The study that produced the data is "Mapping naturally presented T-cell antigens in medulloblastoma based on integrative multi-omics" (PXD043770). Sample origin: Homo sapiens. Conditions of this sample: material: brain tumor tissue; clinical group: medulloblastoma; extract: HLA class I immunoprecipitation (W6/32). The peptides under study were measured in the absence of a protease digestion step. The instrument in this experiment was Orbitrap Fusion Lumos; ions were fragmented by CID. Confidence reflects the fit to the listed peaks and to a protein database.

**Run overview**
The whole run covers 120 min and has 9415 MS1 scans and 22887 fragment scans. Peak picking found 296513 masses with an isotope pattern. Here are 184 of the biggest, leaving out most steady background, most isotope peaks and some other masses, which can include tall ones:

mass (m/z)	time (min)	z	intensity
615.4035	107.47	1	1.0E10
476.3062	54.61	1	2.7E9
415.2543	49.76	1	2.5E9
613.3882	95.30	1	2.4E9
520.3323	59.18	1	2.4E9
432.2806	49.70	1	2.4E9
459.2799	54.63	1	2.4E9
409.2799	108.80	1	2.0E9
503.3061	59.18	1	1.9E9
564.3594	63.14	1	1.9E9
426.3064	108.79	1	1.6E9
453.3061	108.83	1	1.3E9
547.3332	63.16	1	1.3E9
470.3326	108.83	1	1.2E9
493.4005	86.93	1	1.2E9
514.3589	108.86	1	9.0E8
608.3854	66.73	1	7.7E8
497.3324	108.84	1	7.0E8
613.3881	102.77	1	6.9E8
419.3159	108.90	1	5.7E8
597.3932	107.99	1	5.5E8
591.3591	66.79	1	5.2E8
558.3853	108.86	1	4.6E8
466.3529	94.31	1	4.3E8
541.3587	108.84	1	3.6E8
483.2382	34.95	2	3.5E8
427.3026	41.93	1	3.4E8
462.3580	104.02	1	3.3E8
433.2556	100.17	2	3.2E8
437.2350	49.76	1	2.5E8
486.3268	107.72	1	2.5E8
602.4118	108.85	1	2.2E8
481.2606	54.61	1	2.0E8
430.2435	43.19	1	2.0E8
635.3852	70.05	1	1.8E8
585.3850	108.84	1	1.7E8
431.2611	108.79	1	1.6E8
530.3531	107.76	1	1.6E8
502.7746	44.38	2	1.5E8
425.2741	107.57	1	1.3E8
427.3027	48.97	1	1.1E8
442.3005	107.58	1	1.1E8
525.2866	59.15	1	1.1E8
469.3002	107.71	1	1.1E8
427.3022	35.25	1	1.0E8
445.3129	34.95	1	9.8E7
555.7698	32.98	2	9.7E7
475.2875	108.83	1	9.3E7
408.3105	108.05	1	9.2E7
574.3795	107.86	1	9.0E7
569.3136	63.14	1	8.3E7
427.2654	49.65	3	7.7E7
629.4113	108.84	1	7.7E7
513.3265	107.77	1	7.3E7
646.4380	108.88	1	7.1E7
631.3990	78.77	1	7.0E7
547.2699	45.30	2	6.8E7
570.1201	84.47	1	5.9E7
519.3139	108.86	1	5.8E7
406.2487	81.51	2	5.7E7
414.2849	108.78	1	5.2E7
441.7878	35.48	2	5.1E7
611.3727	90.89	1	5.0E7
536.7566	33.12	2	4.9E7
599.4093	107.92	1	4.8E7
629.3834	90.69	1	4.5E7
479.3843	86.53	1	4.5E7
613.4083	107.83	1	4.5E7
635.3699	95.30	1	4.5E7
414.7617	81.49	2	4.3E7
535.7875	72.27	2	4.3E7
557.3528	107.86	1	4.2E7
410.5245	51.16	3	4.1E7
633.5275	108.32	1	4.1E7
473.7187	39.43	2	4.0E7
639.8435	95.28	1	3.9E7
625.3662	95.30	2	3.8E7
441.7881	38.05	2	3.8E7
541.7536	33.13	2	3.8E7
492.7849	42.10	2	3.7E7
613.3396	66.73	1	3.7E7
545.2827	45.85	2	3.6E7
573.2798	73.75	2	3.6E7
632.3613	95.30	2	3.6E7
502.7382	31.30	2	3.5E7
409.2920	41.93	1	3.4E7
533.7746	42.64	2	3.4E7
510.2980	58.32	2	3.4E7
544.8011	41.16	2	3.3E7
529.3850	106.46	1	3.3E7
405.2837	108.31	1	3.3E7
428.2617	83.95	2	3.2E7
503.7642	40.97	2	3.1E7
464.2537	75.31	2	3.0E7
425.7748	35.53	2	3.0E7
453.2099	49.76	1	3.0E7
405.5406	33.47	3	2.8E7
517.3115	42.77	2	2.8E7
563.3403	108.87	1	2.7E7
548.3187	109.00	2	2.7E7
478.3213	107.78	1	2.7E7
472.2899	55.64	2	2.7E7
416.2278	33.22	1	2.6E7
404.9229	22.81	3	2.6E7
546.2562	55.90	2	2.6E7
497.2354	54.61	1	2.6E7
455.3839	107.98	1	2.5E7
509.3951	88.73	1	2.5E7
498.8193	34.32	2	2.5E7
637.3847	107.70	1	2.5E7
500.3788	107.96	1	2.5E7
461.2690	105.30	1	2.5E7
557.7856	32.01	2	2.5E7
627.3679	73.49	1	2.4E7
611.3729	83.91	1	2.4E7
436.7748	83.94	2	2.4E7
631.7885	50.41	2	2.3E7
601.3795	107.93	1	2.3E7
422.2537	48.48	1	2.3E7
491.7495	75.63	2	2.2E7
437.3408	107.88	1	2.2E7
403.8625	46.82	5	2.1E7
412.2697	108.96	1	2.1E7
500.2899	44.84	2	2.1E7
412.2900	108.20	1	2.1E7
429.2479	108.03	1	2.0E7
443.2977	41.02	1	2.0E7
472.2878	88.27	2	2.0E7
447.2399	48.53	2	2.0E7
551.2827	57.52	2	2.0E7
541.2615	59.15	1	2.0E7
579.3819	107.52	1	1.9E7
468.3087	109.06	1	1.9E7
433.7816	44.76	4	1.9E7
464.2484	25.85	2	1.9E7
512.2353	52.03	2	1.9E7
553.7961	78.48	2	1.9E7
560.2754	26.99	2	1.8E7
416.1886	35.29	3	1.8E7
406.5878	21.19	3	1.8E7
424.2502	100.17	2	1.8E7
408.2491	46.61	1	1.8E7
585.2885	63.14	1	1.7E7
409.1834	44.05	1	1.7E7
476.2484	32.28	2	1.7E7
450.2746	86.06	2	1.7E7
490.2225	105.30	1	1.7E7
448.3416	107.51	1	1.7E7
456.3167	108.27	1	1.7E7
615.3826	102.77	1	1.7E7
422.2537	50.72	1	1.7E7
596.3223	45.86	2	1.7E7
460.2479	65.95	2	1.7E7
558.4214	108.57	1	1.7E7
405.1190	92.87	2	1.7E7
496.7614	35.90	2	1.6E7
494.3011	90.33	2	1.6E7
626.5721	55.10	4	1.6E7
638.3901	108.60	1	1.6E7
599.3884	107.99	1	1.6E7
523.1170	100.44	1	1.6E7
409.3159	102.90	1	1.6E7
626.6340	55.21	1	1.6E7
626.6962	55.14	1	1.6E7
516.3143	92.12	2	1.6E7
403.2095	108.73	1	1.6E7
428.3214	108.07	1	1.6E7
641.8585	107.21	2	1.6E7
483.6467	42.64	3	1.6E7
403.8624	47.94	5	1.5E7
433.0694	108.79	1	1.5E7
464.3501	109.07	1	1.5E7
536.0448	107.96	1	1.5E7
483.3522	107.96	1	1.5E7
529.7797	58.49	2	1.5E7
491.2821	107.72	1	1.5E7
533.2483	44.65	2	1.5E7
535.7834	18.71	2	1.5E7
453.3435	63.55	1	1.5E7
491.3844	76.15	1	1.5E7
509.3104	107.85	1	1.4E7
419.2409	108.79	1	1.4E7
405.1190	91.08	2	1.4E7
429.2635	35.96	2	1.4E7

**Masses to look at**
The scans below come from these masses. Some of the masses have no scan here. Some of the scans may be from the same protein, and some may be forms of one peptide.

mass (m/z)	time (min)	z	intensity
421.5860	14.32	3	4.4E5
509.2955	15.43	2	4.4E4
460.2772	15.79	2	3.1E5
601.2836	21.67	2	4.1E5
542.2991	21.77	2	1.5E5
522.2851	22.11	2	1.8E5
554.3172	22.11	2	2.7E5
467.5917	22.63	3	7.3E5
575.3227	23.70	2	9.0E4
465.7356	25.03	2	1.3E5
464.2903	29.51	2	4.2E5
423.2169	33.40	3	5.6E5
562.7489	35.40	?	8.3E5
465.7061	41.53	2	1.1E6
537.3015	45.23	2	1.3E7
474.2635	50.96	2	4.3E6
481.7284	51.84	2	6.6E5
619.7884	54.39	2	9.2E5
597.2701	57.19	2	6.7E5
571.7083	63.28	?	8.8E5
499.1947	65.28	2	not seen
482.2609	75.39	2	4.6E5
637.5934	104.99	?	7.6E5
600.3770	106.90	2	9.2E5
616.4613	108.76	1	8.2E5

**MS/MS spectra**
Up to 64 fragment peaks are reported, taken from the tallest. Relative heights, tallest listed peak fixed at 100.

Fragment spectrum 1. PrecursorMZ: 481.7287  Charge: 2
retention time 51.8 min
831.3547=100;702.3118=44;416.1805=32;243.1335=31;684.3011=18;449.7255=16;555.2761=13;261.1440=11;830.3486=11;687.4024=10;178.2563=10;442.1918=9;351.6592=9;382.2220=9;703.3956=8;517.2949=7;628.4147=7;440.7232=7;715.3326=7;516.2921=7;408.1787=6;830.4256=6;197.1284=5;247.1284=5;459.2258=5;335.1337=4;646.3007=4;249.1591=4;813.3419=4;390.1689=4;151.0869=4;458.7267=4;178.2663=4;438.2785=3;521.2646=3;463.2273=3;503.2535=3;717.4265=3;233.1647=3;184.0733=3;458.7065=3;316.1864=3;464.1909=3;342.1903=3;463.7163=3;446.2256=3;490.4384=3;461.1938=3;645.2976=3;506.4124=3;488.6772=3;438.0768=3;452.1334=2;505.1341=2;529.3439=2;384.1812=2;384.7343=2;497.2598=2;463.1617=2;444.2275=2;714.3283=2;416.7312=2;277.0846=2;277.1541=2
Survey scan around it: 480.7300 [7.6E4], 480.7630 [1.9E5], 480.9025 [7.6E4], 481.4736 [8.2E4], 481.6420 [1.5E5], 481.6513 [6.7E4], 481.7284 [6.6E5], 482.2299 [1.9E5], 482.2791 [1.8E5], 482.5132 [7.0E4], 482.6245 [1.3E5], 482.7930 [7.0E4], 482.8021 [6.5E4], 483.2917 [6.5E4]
Assignment: TPAGDIM(ox)EL, 0.98
From: Host cell factor C1 regulator 1 (HCFC1R1, Q9NWW0)
Fragment ions: 243.13 y2-18; 261.14 y2; 277.08 M(ox)E internal; 390.17 y3-18; 408.18 y3; 442.19 b5; 449.73 precursor-64^2; 503.25 y4-18; 521.26 y4; 555.28 b6; 684.30 b7-18; 702.31 b7; 813.34 b8-18; 831.35 b8

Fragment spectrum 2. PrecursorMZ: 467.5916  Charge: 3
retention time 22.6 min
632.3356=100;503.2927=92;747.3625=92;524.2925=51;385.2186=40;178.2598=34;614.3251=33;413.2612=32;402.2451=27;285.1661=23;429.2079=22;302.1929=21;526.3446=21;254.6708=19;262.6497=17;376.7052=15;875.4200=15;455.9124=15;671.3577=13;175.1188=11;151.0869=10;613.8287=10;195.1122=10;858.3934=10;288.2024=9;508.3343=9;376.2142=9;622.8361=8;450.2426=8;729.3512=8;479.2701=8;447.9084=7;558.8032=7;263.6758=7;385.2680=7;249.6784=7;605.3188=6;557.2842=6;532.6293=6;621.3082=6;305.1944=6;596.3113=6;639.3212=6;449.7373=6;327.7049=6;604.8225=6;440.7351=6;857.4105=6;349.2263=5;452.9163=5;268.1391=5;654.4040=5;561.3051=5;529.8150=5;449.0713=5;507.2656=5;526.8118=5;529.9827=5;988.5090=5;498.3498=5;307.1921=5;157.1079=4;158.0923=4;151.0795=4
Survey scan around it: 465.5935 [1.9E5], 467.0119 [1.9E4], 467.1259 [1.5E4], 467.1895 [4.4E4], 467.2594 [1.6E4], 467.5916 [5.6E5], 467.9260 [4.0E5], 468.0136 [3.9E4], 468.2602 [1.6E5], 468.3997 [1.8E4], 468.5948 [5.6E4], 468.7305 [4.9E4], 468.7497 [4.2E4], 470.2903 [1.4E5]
Assignment: RQKLQDETNLR, 0.99
From: Glial fibrillary acidic protein (GFAP, P14136)
Fragment ions: 157.11 y1-18; 158.09 y1-17; 175.12 y1; 254.67 b4-18^2; 263.68 b4^2; 268.14 b2-17; 285.17 b2; 288.20 y2; 327.70 b5^2; 376.21 b6-18^2; 376.71 b6-17^2; 385.22 b6^2; 385.27 a3; 402.25 y3; 413.26 b3; 429.21 y7-18^2; 440.74 b7-18^2; 449.74 b7^2; 498.35 a4; 503.29 y4; 508.33 b4-18; 526.34 b4; 557.28 b9^2; 558.80 y9^2; 604.82 b10-18^2; 605.32 b10-17^2; 613.83 b10^2; 614.33 y5-18; 622.84 y10^2; 632.34 y5; 654.40 b5; 729.35 y6-18; 747.36 y6; 857.41 y7-18; 858.39 y7-17; 875.42 y7; 988.51 y8

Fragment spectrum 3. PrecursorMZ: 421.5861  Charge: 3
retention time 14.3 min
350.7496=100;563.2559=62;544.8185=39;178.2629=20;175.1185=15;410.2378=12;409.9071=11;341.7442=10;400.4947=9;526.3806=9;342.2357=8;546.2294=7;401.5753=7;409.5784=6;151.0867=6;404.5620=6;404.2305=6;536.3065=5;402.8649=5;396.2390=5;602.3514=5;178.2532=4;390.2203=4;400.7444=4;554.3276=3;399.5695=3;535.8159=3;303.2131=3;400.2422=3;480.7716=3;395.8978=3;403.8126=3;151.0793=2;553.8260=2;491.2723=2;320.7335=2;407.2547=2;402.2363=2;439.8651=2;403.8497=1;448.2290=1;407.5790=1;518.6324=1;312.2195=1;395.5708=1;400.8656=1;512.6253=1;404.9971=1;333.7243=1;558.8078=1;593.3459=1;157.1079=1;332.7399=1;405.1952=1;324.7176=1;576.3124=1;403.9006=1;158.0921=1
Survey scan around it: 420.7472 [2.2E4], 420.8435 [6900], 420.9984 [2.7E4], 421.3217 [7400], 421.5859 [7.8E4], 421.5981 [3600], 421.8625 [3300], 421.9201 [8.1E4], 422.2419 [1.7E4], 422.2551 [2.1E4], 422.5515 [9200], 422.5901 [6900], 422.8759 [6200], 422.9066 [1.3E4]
Assignment: RQYDKLRKR, 0.99
From: Tubulin gamma-1 chain (TUBG1, P23258)
Fragment ions: 157.11 y1-18; 158.09 y1-17; 175.12 y1; 303.21 y2; 342.24 y5-17^2; 350.75 y5^2; 448.23 b3; 480.77 b7^2; 526.38 KLRK internal; 535.82 b8-18^2; 536.31 b8-17^2; 544.82 b8^2; 546.23 b4-17; 553.83 y8^2; 563.26 b4

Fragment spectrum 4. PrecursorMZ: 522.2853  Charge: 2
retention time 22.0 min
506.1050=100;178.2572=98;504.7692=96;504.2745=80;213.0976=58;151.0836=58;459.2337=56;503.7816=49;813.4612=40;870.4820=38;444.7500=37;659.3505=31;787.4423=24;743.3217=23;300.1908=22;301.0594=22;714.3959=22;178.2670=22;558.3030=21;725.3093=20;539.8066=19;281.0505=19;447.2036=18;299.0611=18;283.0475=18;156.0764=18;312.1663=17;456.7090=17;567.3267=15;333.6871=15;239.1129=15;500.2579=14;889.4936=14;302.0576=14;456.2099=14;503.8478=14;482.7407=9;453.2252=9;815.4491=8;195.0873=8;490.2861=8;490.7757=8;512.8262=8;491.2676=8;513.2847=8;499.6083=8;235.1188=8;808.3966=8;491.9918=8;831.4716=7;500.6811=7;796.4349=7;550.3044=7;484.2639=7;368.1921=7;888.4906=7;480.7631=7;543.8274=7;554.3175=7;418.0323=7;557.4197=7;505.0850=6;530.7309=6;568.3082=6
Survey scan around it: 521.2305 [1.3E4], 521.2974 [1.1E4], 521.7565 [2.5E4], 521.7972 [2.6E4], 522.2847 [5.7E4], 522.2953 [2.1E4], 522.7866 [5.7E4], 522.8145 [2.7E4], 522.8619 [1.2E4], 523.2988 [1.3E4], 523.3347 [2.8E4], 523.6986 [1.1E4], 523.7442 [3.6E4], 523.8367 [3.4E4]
Assignment: QQKTVFVGH, 0.99
From: Guanine nucleotide-binding protein G(I)/G(S)/G(T) subunit beta-3 (GNB3, P16520)
Fragment ions: 156.08 y1; 195.09 y2-18; 213.10 y2; 239.11 b2-18; 312.17 y3; 368.19 b3-17; 444.75 b8^2; 459.23 y4; 513.28 precursor-18^2; 558.30 y5; 567.33 b5-18; 568.31 b5-17; 659.35 y6; 714.40 b6-18; 787.44 y7; 813.46 b7-18; 831.47 b7; 870.48 b8-18; 888.49 b8

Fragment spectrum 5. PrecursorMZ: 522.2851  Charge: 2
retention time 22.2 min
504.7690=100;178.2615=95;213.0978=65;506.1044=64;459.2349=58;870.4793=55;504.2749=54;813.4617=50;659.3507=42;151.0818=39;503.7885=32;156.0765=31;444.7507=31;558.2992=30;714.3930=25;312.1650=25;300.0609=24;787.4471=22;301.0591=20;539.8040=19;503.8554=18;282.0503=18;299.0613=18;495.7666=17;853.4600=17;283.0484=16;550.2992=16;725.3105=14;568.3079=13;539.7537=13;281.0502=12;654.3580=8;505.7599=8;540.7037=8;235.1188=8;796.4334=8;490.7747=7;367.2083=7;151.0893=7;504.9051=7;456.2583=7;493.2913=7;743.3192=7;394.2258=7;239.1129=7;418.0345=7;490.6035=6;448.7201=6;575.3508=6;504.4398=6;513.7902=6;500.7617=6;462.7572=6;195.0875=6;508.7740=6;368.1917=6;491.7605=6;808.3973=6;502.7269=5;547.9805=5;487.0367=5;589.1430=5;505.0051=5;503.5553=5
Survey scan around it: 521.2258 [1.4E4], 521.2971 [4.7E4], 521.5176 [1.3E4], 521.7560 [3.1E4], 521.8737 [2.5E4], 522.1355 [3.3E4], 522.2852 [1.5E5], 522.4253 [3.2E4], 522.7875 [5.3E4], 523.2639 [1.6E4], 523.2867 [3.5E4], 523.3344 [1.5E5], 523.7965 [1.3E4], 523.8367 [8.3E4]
The same precursor as scan 4 and at about the same time. Recurring here: scan 4's b8^2, y1, y2, y3, y4, y5, y6 and y7.
Assignment: QQKTVFVGH, 0.99
From: Guanine nucleotide-binding protein G(I)/G(S)/G(T) subunit beta-3 (GNB3, P16520)
Fragment ions: 156.08 y1; 195.09 y2-18; 213.10 y2; 239.11 b2-18; 312.17 y3; 367.21 b3-18; 368.19 b3-17; 394.23 y7^2; 444.75 b8^2; 459.23 y4; 558.30 y5; 568.31 b5-17; 659.35 y6; 714.39 b6-18; 787.45 y7; 813.46 b7-18; 870.48 b8-18

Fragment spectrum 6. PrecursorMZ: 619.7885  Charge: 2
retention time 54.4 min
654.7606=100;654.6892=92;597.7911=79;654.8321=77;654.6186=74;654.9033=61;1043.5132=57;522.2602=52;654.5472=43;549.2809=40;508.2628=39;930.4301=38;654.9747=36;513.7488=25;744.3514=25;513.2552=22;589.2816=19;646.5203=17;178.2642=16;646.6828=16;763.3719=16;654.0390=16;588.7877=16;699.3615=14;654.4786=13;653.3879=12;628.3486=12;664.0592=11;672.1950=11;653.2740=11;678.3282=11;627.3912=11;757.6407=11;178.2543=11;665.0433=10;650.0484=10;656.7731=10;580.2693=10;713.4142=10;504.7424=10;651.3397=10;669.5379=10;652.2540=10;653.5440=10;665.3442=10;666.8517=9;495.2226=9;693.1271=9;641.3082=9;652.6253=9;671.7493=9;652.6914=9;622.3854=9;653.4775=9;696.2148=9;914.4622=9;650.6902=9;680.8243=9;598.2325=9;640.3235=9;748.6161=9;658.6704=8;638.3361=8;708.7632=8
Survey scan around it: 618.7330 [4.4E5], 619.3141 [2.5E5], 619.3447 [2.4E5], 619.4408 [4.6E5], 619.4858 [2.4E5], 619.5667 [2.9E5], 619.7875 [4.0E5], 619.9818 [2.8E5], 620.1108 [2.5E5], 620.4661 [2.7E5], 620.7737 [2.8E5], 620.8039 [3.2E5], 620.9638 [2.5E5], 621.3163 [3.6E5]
Assignment: none found

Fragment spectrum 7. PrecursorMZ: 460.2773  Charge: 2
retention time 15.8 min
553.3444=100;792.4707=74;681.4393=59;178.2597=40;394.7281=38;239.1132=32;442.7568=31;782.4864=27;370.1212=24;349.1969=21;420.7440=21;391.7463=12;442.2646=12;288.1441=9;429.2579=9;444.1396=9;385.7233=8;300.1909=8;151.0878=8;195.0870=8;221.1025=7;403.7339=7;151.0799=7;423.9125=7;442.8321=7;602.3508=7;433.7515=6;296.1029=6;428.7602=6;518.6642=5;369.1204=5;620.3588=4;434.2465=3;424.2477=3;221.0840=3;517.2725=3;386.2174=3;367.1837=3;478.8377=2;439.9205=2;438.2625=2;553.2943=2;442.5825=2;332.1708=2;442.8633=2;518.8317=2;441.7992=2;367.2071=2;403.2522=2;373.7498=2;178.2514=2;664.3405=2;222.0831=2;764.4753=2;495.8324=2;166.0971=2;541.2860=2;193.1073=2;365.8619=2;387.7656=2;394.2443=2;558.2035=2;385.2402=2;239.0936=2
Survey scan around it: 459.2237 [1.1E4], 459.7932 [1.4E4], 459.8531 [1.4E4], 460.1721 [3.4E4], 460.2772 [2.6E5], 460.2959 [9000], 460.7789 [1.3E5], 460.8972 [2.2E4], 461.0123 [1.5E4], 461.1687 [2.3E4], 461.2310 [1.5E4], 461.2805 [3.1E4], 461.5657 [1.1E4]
Assignment: HTKPRPAL, 0.99
From: Calcineurin-binding protein cabin-1 (CABIN1, Q9Y6J0)
Fragment ions: 221.10 b2-18; 239.11 b2; 300.19 y3; 349.20 b3-18; 367.21 b3; 385.72 b7-18^2; 386.22 b7-17^2; 391.75 y7^2; 394.73 b7^2; 553.34 y5; 602.35 b5-18; 620.36 b5; 681.44 y6; 764.48 y7-18; 782.49 y7

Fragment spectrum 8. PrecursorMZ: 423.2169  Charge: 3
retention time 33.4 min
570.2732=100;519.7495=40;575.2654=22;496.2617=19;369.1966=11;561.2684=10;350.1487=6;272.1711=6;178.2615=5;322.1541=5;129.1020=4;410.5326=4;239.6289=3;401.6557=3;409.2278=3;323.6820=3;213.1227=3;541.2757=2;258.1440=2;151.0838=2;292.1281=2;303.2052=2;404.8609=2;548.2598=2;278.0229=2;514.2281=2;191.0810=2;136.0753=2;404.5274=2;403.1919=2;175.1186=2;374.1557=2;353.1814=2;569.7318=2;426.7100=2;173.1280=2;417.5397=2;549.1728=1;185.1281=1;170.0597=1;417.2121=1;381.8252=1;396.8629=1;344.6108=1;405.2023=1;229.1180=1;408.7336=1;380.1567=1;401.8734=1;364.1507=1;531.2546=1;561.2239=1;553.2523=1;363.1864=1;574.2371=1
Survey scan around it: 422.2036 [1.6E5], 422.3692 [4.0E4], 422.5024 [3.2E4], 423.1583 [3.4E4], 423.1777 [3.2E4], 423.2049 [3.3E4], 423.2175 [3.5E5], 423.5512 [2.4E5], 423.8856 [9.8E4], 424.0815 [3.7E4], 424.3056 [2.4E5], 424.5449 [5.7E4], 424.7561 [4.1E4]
Assignment: KTWDRFQMR, 0.99
From: Small ribosomal subunit protein uS10 (RPS20, P60866)
Fragment ions: 175.12 y1; 213.12 b2-17; 369.20 y5^2; 417.21 precursor-18^3; 417.54 precursor-17^3; 426.71 y6^2; 514.23 b4-17; 519.75 y7^2; 531.25 b4; 561.27 y8-18^2; 570.27 y8^2

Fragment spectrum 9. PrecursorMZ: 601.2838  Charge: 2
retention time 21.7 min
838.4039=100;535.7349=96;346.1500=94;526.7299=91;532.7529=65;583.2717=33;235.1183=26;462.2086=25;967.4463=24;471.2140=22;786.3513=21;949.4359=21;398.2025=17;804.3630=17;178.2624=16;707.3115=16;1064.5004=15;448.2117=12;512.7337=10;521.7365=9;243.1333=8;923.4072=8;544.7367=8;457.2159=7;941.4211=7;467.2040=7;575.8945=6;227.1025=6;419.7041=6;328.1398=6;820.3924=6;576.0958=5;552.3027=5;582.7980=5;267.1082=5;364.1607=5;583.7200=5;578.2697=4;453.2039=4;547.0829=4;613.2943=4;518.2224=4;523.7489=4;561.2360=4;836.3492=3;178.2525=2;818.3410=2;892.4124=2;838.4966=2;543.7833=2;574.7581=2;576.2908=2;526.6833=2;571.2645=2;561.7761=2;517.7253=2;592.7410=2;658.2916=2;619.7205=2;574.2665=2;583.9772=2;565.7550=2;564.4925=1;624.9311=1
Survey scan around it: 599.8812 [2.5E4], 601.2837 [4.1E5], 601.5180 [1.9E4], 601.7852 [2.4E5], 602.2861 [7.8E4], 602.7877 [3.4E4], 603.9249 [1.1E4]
Assignment: HPEPQSQHEL, 0.99
From: Phosphatidylinositol 3,4,5-trisphosphate-dependent Rac exchanger 1 protein (PREX1, Q8TCU6)
Fragment ions: 227.10 PE internal; 235.12 b2; 243.13 y2-18; 267.11 HE internal; 346.15 b3-18; 364.16 b3; 398.20 y3; 419.70 y7^2; 462.21 b8-18^2; 471.21 b8^2; 523.75 y9-18^2; 526.73 b9-18^2; 532.75 y9^2; 535.73 b9^2; 571.26 b5-18; 578.27 PQSQH internal; 613.29 y5; 658.29 b6-18; 707.31 PQSQHE internal; 786.35 b7-18; 804.36 b7; 820.39 y7-18; 838.40 y7; 923.41 b8-18; 941.42 b8; 949.44 y8-18; 967.45 y8; 1064.50 y9

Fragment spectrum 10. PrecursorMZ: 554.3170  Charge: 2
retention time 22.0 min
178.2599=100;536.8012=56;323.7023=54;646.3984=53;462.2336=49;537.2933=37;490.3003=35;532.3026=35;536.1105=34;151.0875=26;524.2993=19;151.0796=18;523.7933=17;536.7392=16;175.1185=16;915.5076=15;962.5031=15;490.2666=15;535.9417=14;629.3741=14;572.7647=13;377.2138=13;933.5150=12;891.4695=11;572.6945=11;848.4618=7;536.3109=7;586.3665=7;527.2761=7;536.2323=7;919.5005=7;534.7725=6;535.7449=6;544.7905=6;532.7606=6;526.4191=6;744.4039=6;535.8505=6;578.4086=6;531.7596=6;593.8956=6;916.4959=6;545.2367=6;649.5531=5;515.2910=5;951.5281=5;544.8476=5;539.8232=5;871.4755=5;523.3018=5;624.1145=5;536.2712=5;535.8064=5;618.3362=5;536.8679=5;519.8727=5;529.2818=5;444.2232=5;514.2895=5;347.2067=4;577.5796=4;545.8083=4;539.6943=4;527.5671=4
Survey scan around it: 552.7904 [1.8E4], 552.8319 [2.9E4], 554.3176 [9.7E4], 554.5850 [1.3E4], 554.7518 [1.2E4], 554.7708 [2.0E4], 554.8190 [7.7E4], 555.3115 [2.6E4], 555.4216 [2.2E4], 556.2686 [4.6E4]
Assignment: KAFDRITTR, 0.99
From: Eukaryotic translation initiation factor 3 subunit D (EIF3D, O15371)
Fragment ions: 175.12 y1; 323.70 y5^2; 347.21 b3; 377.21 y3; 444.22 b4-18; 462.23 b4; 490.27 y8^2; 490.30 y4; 545.81 precursor-17^2; 618.34 b5; 629.37 y5-17; 646.40 y5; 744.40 y6-17; 891.47 y7-17; 915.51 b8-18; 933.52 b8; 962.50 y8-17

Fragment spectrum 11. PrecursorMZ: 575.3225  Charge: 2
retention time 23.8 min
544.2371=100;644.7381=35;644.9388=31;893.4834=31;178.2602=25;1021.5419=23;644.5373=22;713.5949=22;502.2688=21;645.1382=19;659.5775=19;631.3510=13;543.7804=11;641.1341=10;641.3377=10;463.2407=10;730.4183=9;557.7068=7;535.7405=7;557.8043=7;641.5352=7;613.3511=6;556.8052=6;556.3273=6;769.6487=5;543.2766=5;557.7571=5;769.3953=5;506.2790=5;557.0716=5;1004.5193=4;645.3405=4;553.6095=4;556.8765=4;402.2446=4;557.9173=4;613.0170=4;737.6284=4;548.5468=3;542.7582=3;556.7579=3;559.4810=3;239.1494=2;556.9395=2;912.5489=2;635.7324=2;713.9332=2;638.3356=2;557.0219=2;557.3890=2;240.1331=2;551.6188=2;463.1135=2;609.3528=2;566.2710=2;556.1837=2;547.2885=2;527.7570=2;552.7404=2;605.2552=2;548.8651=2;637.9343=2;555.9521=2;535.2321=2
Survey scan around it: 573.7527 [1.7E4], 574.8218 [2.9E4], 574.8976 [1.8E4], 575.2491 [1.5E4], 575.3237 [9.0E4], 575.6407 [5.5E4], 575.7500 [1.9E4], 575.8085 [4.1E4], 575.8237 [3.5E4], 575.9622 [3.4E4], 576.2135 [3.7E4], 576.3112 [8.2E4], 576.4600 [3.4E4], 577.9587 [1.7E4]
Assignment: KQYVTQINR, 0.99
From: Phosphatidylinositol 3,4,5-trisphosphate-dependent Rac exchanger 1 protein (PREX1, Q8TCU6)
Fragment ions: 239.15 b2-18; 240.13 b2-17; 402.24 y3; 502.27 b4-17; 631.35 y5; 730.42 y6; 893.48 y7; 1004.52 y8-17; 1021.54 y8

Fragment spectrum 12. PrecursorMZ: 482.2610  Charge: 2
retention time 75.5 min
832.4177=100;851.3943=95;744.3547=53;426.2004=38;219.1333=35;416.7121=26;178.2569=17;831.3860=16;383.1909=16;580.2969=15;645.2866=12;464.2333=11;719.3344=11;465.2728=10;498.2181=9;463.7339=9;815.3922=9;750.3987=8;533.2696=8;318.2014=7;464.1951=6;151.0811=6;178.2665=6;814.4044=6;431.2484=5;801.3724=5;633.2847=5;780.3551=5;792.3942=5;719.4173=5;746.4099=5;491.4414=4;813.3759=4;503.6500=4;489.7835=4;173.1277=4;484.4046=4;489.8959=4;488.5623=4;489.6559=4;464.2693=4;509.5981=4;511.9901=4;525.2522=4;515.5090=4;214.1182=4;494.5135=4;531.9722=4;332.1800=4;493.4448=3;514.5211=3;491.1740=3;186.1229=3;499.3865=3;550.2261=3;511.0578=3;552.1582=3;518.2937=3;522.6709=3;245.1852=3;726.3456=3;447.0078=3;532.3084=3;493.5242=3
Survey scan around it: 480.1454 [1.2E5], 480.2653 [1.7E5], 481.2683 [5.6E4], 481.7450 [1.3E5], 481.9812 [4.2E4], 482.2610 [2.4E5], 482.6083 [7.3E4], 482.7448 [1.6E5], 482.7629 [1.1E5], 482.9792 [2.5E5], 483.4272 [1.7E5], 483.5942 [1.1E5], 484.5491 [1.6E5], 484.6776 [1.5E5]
Assignment: NVFATDAIL, 0.80; NVYVGDALL, 0.10
More than one peptide fits the precursor and some of the fragments.
From: Eukaryotic translation initiation factor 3 subunit D (EIF3D, O15371), if the peptide is right
Fragment ions (first sequence): 186.12 a2; 214.12 b2; 245.19 y2; 431.25 y4; 533.27 b5; 719.33 b7; 750.40 y7; 814.40 b8-18; 815.39 b8-17; 832.42 b8
Probable second peptide in the scan: GPVEDFVSL [z=2] - 219.13 y2; 318.20 y3; 383.19 b4; 465.27 y4; 498.22 b5; 580.30 y5; 645.29 b6; 744.35 b7; 831.39 b8

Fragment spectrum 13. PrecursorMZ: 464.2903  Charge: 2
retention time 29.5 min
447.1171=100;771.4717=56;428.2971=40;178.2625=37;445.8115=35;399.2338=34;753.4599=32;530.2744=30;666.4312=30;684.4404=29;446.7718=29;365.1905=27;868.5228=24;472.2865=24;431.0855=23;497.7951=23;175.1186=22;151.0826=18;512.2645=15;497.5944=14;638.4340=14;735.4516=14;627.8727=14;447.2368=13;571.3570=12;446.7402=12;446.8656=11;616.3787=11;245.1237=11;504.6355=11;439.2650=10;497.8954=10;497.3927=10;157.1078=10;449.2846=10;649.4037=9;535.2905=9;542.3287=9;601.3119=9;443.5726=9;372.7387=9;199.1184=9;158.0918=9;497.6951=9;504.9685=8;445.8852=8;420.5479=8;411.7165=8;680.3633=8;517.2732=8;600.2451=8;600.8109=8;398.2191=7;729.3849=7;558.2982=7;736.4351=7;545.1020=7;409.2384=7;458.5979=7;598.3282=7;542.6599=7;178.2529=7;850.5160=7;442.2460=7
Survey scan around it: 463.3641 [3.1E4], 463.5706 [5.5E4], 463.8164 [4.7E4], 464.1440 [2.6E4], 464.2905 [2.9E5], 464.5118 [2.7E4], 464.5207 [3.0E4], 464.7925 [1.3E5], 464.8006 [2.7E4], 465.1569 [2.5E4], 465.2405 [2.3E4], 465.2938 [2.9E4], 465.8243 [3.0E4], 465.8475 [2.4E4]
Assignment: RSIVPISR, 0.99
From: Protein XRP2 (RP2, O75695)
Fragment ions: 157.11 y1-18; 158.09 y1-17; 175.12 y1; 245.12 y2-17; 439.27 b4-17; 472.29 y4; 571.36 y5; 638.43 a6; 649.40 b6-17; 666.43 b6; 684.44 y6; 735.45 b7-18; 736.44 b7-17; 753.46 b7; 771.47 y7

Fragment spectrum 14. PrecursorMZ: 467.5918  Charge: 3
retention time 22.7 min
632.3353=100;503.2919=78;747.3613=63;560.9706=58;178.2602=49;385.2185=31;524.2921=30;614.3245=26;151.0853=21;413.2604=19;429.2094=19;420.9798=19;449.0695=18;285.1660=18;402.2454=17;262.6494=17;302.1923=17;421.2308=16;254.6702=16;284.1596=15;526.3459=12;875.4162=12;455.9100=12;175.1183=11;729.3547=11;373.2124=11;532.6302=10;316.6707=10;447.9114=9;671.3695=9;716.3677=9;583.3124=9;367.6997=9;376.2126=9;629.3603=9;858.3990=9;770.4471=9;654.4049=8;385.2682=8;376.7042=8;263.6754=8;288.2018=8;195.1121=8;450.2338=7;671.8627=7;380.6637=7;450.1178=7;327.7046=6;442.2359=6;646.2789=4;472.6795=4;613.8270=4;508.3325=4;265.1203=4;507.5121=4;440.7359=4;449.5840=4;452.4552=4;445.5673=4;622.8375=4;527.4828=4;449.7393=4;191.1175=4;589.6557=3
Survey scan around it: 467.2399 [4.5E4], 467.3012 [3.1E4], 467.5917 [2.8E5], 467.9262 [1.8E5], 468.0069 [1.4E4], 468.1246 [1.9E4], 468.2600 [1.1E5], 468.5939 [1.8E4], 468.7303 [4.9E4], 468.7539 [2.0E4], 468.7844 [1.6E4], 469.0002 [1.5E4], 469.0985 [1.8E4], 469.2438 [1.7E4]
The same precursor as scan 2 and at about the same time. Recurring here: that scan's y1, y2, y3, y4, y5, y6, y7 and y10^2.
Assignment: RQKLQDETNLR, 0.99
From: Glial fibrillary acidic protein (GFAP, P14136)
Fragment ions: 175.12 y1; 254.67 b4-18^2; 263.68 b4^2; 285.17 b2; 288.20 y2; 316.67 y5^2; 327.70 b5^2; 376.21 b6-18^2; 376.70 b6-17^2; 385.22 b6^2; 385.27 a3; 402.25 y3; 413.26 b3; 429.21 y7-18^2; 440.74 b7-18^2; 449.74 b7^2; 503.29 y4; 508.33 b4-18; 526.35 b4; 613.83 b10^2; 614.32 y5-18; 622.84 y10^2; 632.34 y5; 654.40 b5; 729.35 y6-18; 747.36 y6; 858.40 y7-17; 875.42 y7

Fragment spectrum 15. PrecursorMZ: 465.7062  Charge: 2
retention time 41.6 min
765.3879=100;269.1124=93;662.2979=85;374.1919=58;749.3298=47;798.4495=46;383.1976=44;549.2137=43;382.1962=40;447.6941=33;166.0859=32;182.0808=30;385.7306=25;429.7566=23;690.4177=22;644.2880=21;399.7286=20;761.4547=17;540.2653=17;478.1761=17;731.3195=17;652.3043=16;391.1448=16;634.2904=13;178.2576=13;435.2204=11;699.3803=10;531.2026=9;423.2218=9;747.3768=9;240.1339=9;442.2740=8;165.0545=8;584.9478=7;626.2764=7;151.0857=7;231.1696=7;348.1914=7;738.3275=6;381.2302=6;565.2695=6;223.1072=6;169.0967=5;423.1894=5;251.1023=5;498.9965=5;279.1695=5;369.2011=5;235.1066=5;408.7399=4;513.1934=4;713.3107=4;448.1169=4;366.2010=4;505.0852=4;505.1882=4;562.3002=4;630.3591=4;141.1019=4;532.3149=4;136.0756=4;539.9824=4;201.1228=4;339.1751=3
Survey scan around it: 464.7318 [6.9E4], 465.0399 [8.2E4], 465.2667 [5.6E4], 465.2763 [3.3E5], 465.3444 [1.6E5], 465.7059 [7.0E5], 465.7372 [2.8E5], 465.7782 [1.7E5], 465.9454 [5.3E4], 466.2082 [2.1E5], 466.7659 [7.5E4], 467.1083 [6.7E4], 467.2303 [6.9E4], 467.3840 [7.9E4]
Assignment: SSDTSALSY, 0.99
From: C-Jun-amino-terminal kinase-interacting protein 1 (MAPK8IP1, Q9UQF2)
Fragment ions: 136.08 immonium Y; 182.08 y1; 201.12 LS internal; 251.10 y2-18; 269.11 y2; 382.20 y3; 391.14 b4; 435.22 y4-18; 478.18 b5; 531.20 b6-18; 540.27 y5; 549.21 b6; 644.29 b7-18; 662.30 b7; 731.32 b8-18; 738.33 y7-18; 749.33 b8
Probable second peptide in the scan: HPTSAASIF [z=2] - 166.09 y1; 279.17 y2; 366.20 y3; 565.27 b6; 652.30 b7; 765.39 b8

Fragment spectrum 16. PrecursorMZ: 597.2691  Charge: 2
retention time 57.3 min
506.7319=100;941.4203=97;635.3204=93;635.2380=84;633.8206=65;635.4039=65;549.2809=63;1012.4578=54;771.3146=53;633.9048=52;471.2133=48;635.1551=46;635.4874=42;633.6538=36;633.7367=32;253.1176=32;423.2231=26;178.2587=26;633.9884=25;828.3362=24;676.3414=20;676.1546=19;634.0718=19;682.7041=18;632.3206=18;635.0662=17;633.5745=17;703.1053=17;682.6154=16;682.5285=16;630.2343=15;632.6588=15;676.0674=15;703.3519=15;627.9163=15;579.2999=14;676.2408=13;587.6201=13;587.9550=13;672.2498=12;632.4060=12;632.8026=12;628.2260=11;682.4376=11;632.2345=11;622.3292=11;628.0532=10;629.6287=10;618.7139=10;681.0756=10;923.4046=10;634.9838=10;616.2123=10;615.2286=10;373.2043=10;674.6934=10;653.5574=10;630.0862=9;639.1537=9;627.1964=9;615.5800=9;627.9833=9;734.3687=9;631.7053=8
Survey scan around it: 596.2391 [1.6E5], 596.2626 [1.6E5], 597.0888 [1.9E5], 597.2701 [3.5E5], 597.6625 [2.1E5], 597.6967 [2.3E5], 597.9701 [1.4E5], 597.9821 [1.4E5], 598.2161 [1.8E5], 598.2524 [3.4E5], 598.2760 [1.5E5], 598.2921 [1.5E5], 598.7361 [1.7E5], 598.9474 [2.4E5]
Assignment: QTDDPDVGLAY, 0.99
From: Collagen alpha-1(XVIII) chain (COL18A1, P39060)
Fragment ions: 253.12 y2; 423.22 y4; 672.25 b6; 734.37 y7; 771.31 b7; 828.34 b8; 923.40 b9-18; 941.42 b9; 1012.46 b10

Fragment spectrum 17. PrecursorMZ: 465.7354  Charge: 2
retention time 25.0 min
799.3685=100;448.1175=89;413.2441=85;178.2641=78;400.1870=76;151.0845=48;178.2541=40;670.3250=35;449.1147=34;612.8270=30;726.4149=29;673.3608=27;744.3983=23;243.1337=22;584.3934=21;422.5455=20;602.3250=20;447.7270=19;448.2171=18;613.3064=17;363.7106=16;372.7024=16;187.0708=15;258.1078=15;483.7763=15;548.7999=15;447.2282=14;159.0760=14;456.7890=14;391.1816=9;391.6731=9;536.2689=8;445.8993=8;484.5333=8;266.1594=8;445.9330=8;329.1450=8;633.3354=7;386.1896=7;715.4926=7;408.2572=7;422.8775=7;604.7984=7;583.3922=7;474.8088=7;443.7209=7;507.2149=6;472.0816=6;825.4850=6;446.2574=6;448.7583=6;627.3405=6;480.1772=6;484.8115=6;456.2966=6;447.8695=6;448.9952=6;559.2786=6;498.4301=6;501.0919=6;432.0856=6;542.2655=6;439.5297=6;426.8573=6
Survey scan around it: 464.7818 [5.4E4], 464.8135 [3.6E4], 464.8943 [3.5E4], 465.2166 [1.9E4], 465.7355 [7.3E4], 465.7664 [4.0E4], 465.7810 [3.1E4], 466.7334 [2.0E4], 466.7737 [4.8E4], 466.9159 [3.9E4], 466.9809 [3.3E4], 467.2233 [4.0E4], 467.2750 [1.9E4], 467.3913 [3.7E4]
Assignment: DAAARNAEL, 0.99
From: Glial fibrillary acidic protein (GFAP, P14136)
Fragment ions: 159.08 a2; 187.07 b2; 243.13 y2-18; 258.11 b3; 329.15 b4; 372.70 y7^2; 391.18 b8-18^2; 391.67 b8-17^2; 400.19 b8^2; 602.33 y5; 670.33 b7; 673.36 y6; 744.40 y7; 799.37 b8

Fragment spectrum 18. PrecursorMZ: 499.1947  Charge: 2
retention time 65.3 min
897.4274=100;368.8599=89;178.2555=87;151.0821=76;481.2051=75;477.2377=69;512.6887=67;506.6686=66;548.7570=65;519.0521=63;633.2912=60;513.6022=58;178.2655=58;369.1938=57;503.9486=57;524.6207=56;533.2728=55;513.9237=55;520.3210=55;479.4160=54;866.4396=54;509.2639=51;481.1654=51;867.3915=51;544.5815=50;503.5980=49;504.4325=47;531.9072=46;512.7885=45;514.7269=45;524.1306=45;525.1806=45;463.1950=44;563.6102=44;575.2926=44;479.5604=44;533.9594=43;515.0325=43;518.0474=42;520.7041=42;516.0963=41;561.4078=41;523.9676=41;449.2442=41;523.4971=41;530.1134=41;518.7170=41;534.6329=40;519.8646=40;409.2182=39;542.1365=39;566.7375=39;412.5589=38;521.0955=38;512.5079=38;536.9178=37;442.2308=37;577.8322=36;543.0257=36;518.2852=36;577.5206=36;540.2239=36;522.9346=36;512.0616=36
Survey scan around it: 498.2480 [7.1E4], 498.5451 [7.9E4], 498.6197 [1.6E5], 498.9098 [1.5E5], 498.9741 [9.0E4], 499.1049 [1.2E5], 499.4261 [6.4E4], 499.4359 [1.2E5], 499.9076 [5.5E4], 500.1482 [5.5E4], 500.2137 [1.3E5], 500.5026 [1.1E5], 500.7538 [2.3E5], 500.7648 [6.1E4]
Assignment: no reliable match

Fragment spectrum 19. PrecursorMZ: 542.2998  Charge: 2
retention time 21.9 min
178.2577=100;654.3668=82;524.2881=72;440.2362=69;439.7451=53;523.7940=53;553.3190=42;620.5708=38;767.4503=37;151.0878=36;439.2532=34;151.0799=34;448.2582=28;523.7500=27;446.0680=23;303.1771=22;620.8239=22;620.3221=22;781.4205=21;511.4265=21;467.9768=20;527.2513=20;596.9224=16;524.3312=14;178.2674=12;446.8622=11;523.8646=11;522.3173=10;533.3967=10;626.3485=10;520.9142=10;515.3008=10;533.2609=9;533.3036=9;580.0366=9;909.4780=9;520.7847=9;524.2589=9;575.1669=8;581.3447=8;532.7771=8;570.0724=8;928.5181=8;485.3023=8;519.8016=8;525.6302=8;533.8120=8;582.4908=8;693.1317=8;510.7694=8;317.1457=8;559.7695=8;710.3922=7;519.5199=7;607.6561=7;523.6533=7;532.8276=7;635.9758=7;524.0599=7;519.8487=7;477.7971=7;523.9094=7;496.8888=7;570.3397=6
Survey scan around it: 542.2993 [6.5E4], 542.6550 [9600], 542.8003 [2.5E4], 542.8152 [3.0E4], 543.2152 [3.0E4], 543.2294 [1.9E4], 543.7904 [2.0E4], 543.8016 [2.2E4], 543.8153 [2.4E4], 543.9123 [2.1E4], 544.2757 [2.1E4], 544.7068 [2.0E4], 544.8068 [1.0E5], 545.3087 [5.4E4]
Assignment: STQLTIHQR, 0.99
From: Zinc finger protein 7 (ZNF7, P17097)
Fragment ions: 303.18 y2; 317.15 b3; 439.25 y7-18^2; 439.75 y7-17^2; 440.24 y3; 448.26 y7^2; 553.32 y4; 626.35 b6-18; 654.37 y5; 767.45 y6; 781.42 b7; 909.48 b8

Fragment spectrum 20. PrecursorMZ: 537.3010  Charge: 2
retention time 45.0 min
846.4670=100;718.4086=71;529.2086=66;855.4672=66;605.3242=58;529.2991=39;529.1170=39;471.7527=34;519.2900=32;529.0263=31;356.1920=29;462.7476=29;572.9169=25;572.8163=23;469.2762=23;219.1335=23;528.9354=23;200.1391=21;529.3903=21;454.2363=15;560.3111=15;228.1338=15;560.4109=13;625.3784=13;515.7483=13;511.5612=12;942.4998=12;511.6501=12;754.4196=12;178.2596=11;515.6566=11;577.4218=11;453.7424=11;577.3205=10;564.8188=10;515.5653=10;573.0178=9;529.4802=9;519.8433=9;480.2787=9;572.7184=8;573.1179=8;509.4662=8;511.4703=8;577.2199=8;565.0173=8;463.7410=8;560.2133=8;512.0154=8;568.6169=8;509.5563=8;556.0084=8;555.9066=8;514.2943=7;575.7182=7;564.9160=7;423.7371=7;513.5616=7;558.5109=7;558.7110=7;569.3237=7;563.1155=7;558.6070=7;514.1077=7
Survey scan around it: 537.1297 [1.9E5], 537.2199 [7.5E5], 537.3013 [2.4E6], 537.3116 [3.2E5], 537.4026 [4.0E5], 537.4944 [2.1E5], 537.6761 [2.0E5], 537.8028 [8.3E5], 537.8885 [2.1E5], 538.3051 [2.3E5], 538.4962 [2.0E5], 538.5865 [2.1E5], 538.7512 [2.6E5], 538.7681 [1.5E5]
Assignment: NLQIRETSL, 0.99
From: Glial fibrillary acidic protein (GFAP, P14136)
Fragment ions: 200.14 a2; 219.13 y2; 228.13 b2; 356.19 b3; 423.74 y7^2; 462.75 b8-18^2; 469.28 b4; 471.75 b8^2; 480.28 y8^2; 605.32 y5; 625.38 b5; 718.41 y6; 754.42 b6; 846.47 y7; 855.47 b7; 942.50 b8

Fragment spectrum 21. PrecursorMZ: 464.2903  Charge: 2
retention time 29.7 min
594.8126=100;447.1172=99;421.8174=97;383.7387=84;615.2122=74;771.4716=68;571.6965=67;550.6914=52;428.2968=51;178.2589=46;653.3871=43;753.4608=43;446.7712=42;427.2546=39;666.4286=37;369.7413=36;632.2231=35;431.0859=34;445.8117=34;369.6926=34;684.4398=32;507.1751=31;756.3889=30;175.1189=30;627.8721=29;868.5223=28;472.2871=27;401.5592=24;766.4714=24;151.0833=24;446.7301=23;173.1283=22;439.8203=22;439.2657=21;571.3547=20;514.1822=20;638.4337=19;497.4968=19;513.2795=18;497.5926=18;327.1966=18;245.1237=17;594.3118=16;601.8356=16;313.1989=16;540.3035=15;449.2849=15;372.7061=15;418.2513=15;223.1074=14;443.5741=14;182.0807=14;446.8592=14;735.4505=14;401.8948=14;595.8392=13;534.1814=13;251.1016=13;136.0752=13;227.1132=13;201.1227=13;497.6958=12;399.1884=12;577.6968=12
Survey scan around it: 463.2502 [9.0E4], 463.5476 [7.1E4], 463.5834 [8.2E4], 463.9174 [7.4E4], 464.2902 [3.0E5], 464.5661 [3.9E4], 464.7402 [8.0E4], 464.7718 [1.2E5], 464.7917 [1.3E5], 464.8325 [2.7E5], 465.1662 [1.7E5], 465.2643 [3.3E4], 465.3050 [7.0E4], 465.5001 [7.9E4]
The same precursor as scan 13 and at about the same time. Recurring here: scan 13's b6, b7, y1, y4, y5, y6 and y7.
Assignment: RSIVPISR, 0.99
From: Protein XRP2 (RP2, O75695)
Fragment ions: 175.12 y1; 227.11 b2-17; 245.12 y2-17; 439.27 b4-17; 472.29 y4; 571.35 y5; 638.43 a6; 666.43 b6; 684.44 y6; 735.45 b7-18; 753.46 b7; 771.47 y7

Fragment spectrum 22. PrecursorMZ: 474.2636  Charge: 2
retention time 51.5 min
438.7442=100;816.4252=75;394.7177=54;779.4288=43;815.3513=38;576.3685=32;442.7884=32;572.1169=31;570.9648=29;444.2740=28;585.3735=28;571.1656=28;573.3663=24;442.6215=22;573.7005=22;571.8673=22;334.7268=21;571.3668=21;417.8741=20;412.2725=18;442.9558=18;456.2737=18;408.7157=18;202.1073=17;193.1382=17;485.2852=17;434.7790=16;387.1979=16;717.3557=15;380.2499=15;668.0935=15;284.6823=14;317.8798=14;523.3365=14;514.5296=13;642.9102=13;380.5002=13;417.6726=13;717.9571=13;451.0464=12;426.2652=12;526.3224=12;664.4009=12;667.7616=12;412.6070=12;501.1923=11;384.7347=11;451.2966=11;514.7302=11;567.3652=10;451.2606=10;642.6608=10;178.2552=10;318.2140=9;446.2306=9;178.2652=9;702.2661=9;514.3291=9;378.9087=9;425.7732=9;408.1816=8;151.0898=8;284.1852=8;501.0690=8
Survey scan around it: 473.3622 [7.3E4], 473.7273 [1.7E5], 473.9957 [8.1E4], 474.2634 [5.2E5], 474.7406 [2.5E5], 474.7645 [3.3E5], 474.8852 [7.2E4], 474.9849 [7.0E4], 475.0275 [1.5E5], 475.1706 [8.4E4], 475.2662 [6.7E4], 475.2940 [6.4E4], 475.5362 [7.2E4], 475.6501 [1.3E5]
Assignment: APDAKSFVL, 0.99
From: Galectin-1 (LGALS1, P09382)
Fragment ions: 408.72 b8^2; 438.74 y8^2; 664.40 y6; 717.36 b7; 779.43 y7; 816.43 b8

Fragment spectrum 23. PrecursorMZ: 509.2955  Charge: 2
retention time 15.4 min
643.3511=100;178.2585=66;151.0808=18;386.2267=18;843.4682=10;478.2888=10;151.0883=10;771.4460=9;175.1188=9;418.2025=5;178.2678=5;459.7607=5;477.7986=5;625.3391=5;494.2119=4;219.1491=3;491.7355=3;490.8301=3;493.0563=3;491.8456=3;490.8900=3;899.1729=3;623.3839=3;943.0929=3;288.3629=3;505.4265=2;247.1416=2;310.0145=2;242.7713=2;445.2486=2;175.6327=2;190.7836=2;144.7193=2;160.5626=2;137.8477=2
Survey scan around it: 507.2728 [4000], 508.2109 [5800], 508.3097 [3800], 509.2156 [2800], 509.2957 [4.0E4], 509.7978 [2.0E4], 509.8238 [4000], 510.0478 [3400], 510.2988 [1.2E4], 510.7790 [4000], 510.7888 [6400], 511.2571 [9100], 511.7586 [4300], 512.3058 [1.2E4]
Assignment: VFKPKGADR, 0.99
From: Transcription factor CP2-like protein 1 (TFCP2L1, Q9NZI6) (or a close relative)
Fragment ions: 175.12 y1; 219.15 a2; 247.14 b2; 386.23 y7^2; 418.20 y4; 459.76 y8^2; 625.34 y6-18; 643.35 y6; 771.45 y7; 843.47 b8

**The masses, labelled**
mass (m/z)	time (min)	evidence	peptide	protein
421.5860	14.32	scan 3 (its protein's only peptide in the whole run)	RQYDKLRKR	TUBG1 (rests on one peptide)
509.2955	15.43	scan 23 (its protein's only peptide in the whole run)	VFKPKGADR	TFCP2L1 (or a close relative) (rests on one peptide)
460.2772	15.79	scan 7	HTKPRPAL	CABIN1
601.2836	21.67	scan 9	HPEPQSQHEL	PREX1
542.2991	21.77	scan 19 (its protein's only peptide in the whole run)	STQLTIHQR	ZNF7 (rests on one peptide)
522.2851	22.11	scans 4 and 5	QQKTVFVGH	GNB3
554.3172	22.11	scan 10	KAFDRITTR	EIF3D
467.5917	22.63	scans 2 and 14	RQKLQDETNLR	GFAP
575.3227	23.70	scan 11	KQYVTQINR	PREX1
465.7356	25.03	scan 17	DAAARNAEL	GFAP
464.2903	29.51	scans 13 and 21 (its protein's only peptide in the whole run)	RSIVPISR	RP2 (rests on one peptide)
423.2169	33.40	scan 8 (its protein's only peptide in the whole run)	KTWDRFQMR	RPS20 (rests on one peptide)
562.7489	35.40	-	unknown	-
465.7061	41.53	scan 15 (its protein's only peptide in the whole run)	SSDTSALSY	MAPK8IP1 (rests on one peptide)
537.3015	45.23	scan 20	NLQIRETSL	GFAP
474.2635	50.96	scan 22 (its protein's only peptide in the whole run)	APDAKSFVL	LGALS1 (rests on one peptide)
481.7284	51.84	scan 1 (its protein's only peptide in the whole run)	TPAGDIM(ox)EL	HCFC1R1 (rests on one peptide)
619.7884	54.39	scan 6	unknown	-
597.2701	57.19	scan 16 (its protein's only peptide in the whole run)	QTDDPDVGLAY	COL18A1 (rests on one peptide)
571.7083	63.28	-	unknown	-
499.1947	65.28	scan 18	unknown	-
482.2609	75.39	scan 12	NVFATDAIL (uncertain)	EIF3D, if the peptide is right
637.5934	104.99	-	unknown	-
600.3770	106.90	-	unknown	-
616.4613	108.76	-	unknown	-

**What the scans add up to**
- Scans 2, 14, 17 and 20: 3 peptides of Glial fibrillary acidic protein (GFAP, P14136). These scans cover residues 152-162, 266-274 and 386-394 of its 432 residues.
- Scans 9 and 11: 2 peptides of Phosphatidylinositol 3,4,5-trisphosphate-dependent Rac exchanger 1 protein (PREX1, Q8TCU6). These scans cover residues 122-131 and 1094-1102 of its 1659 residues.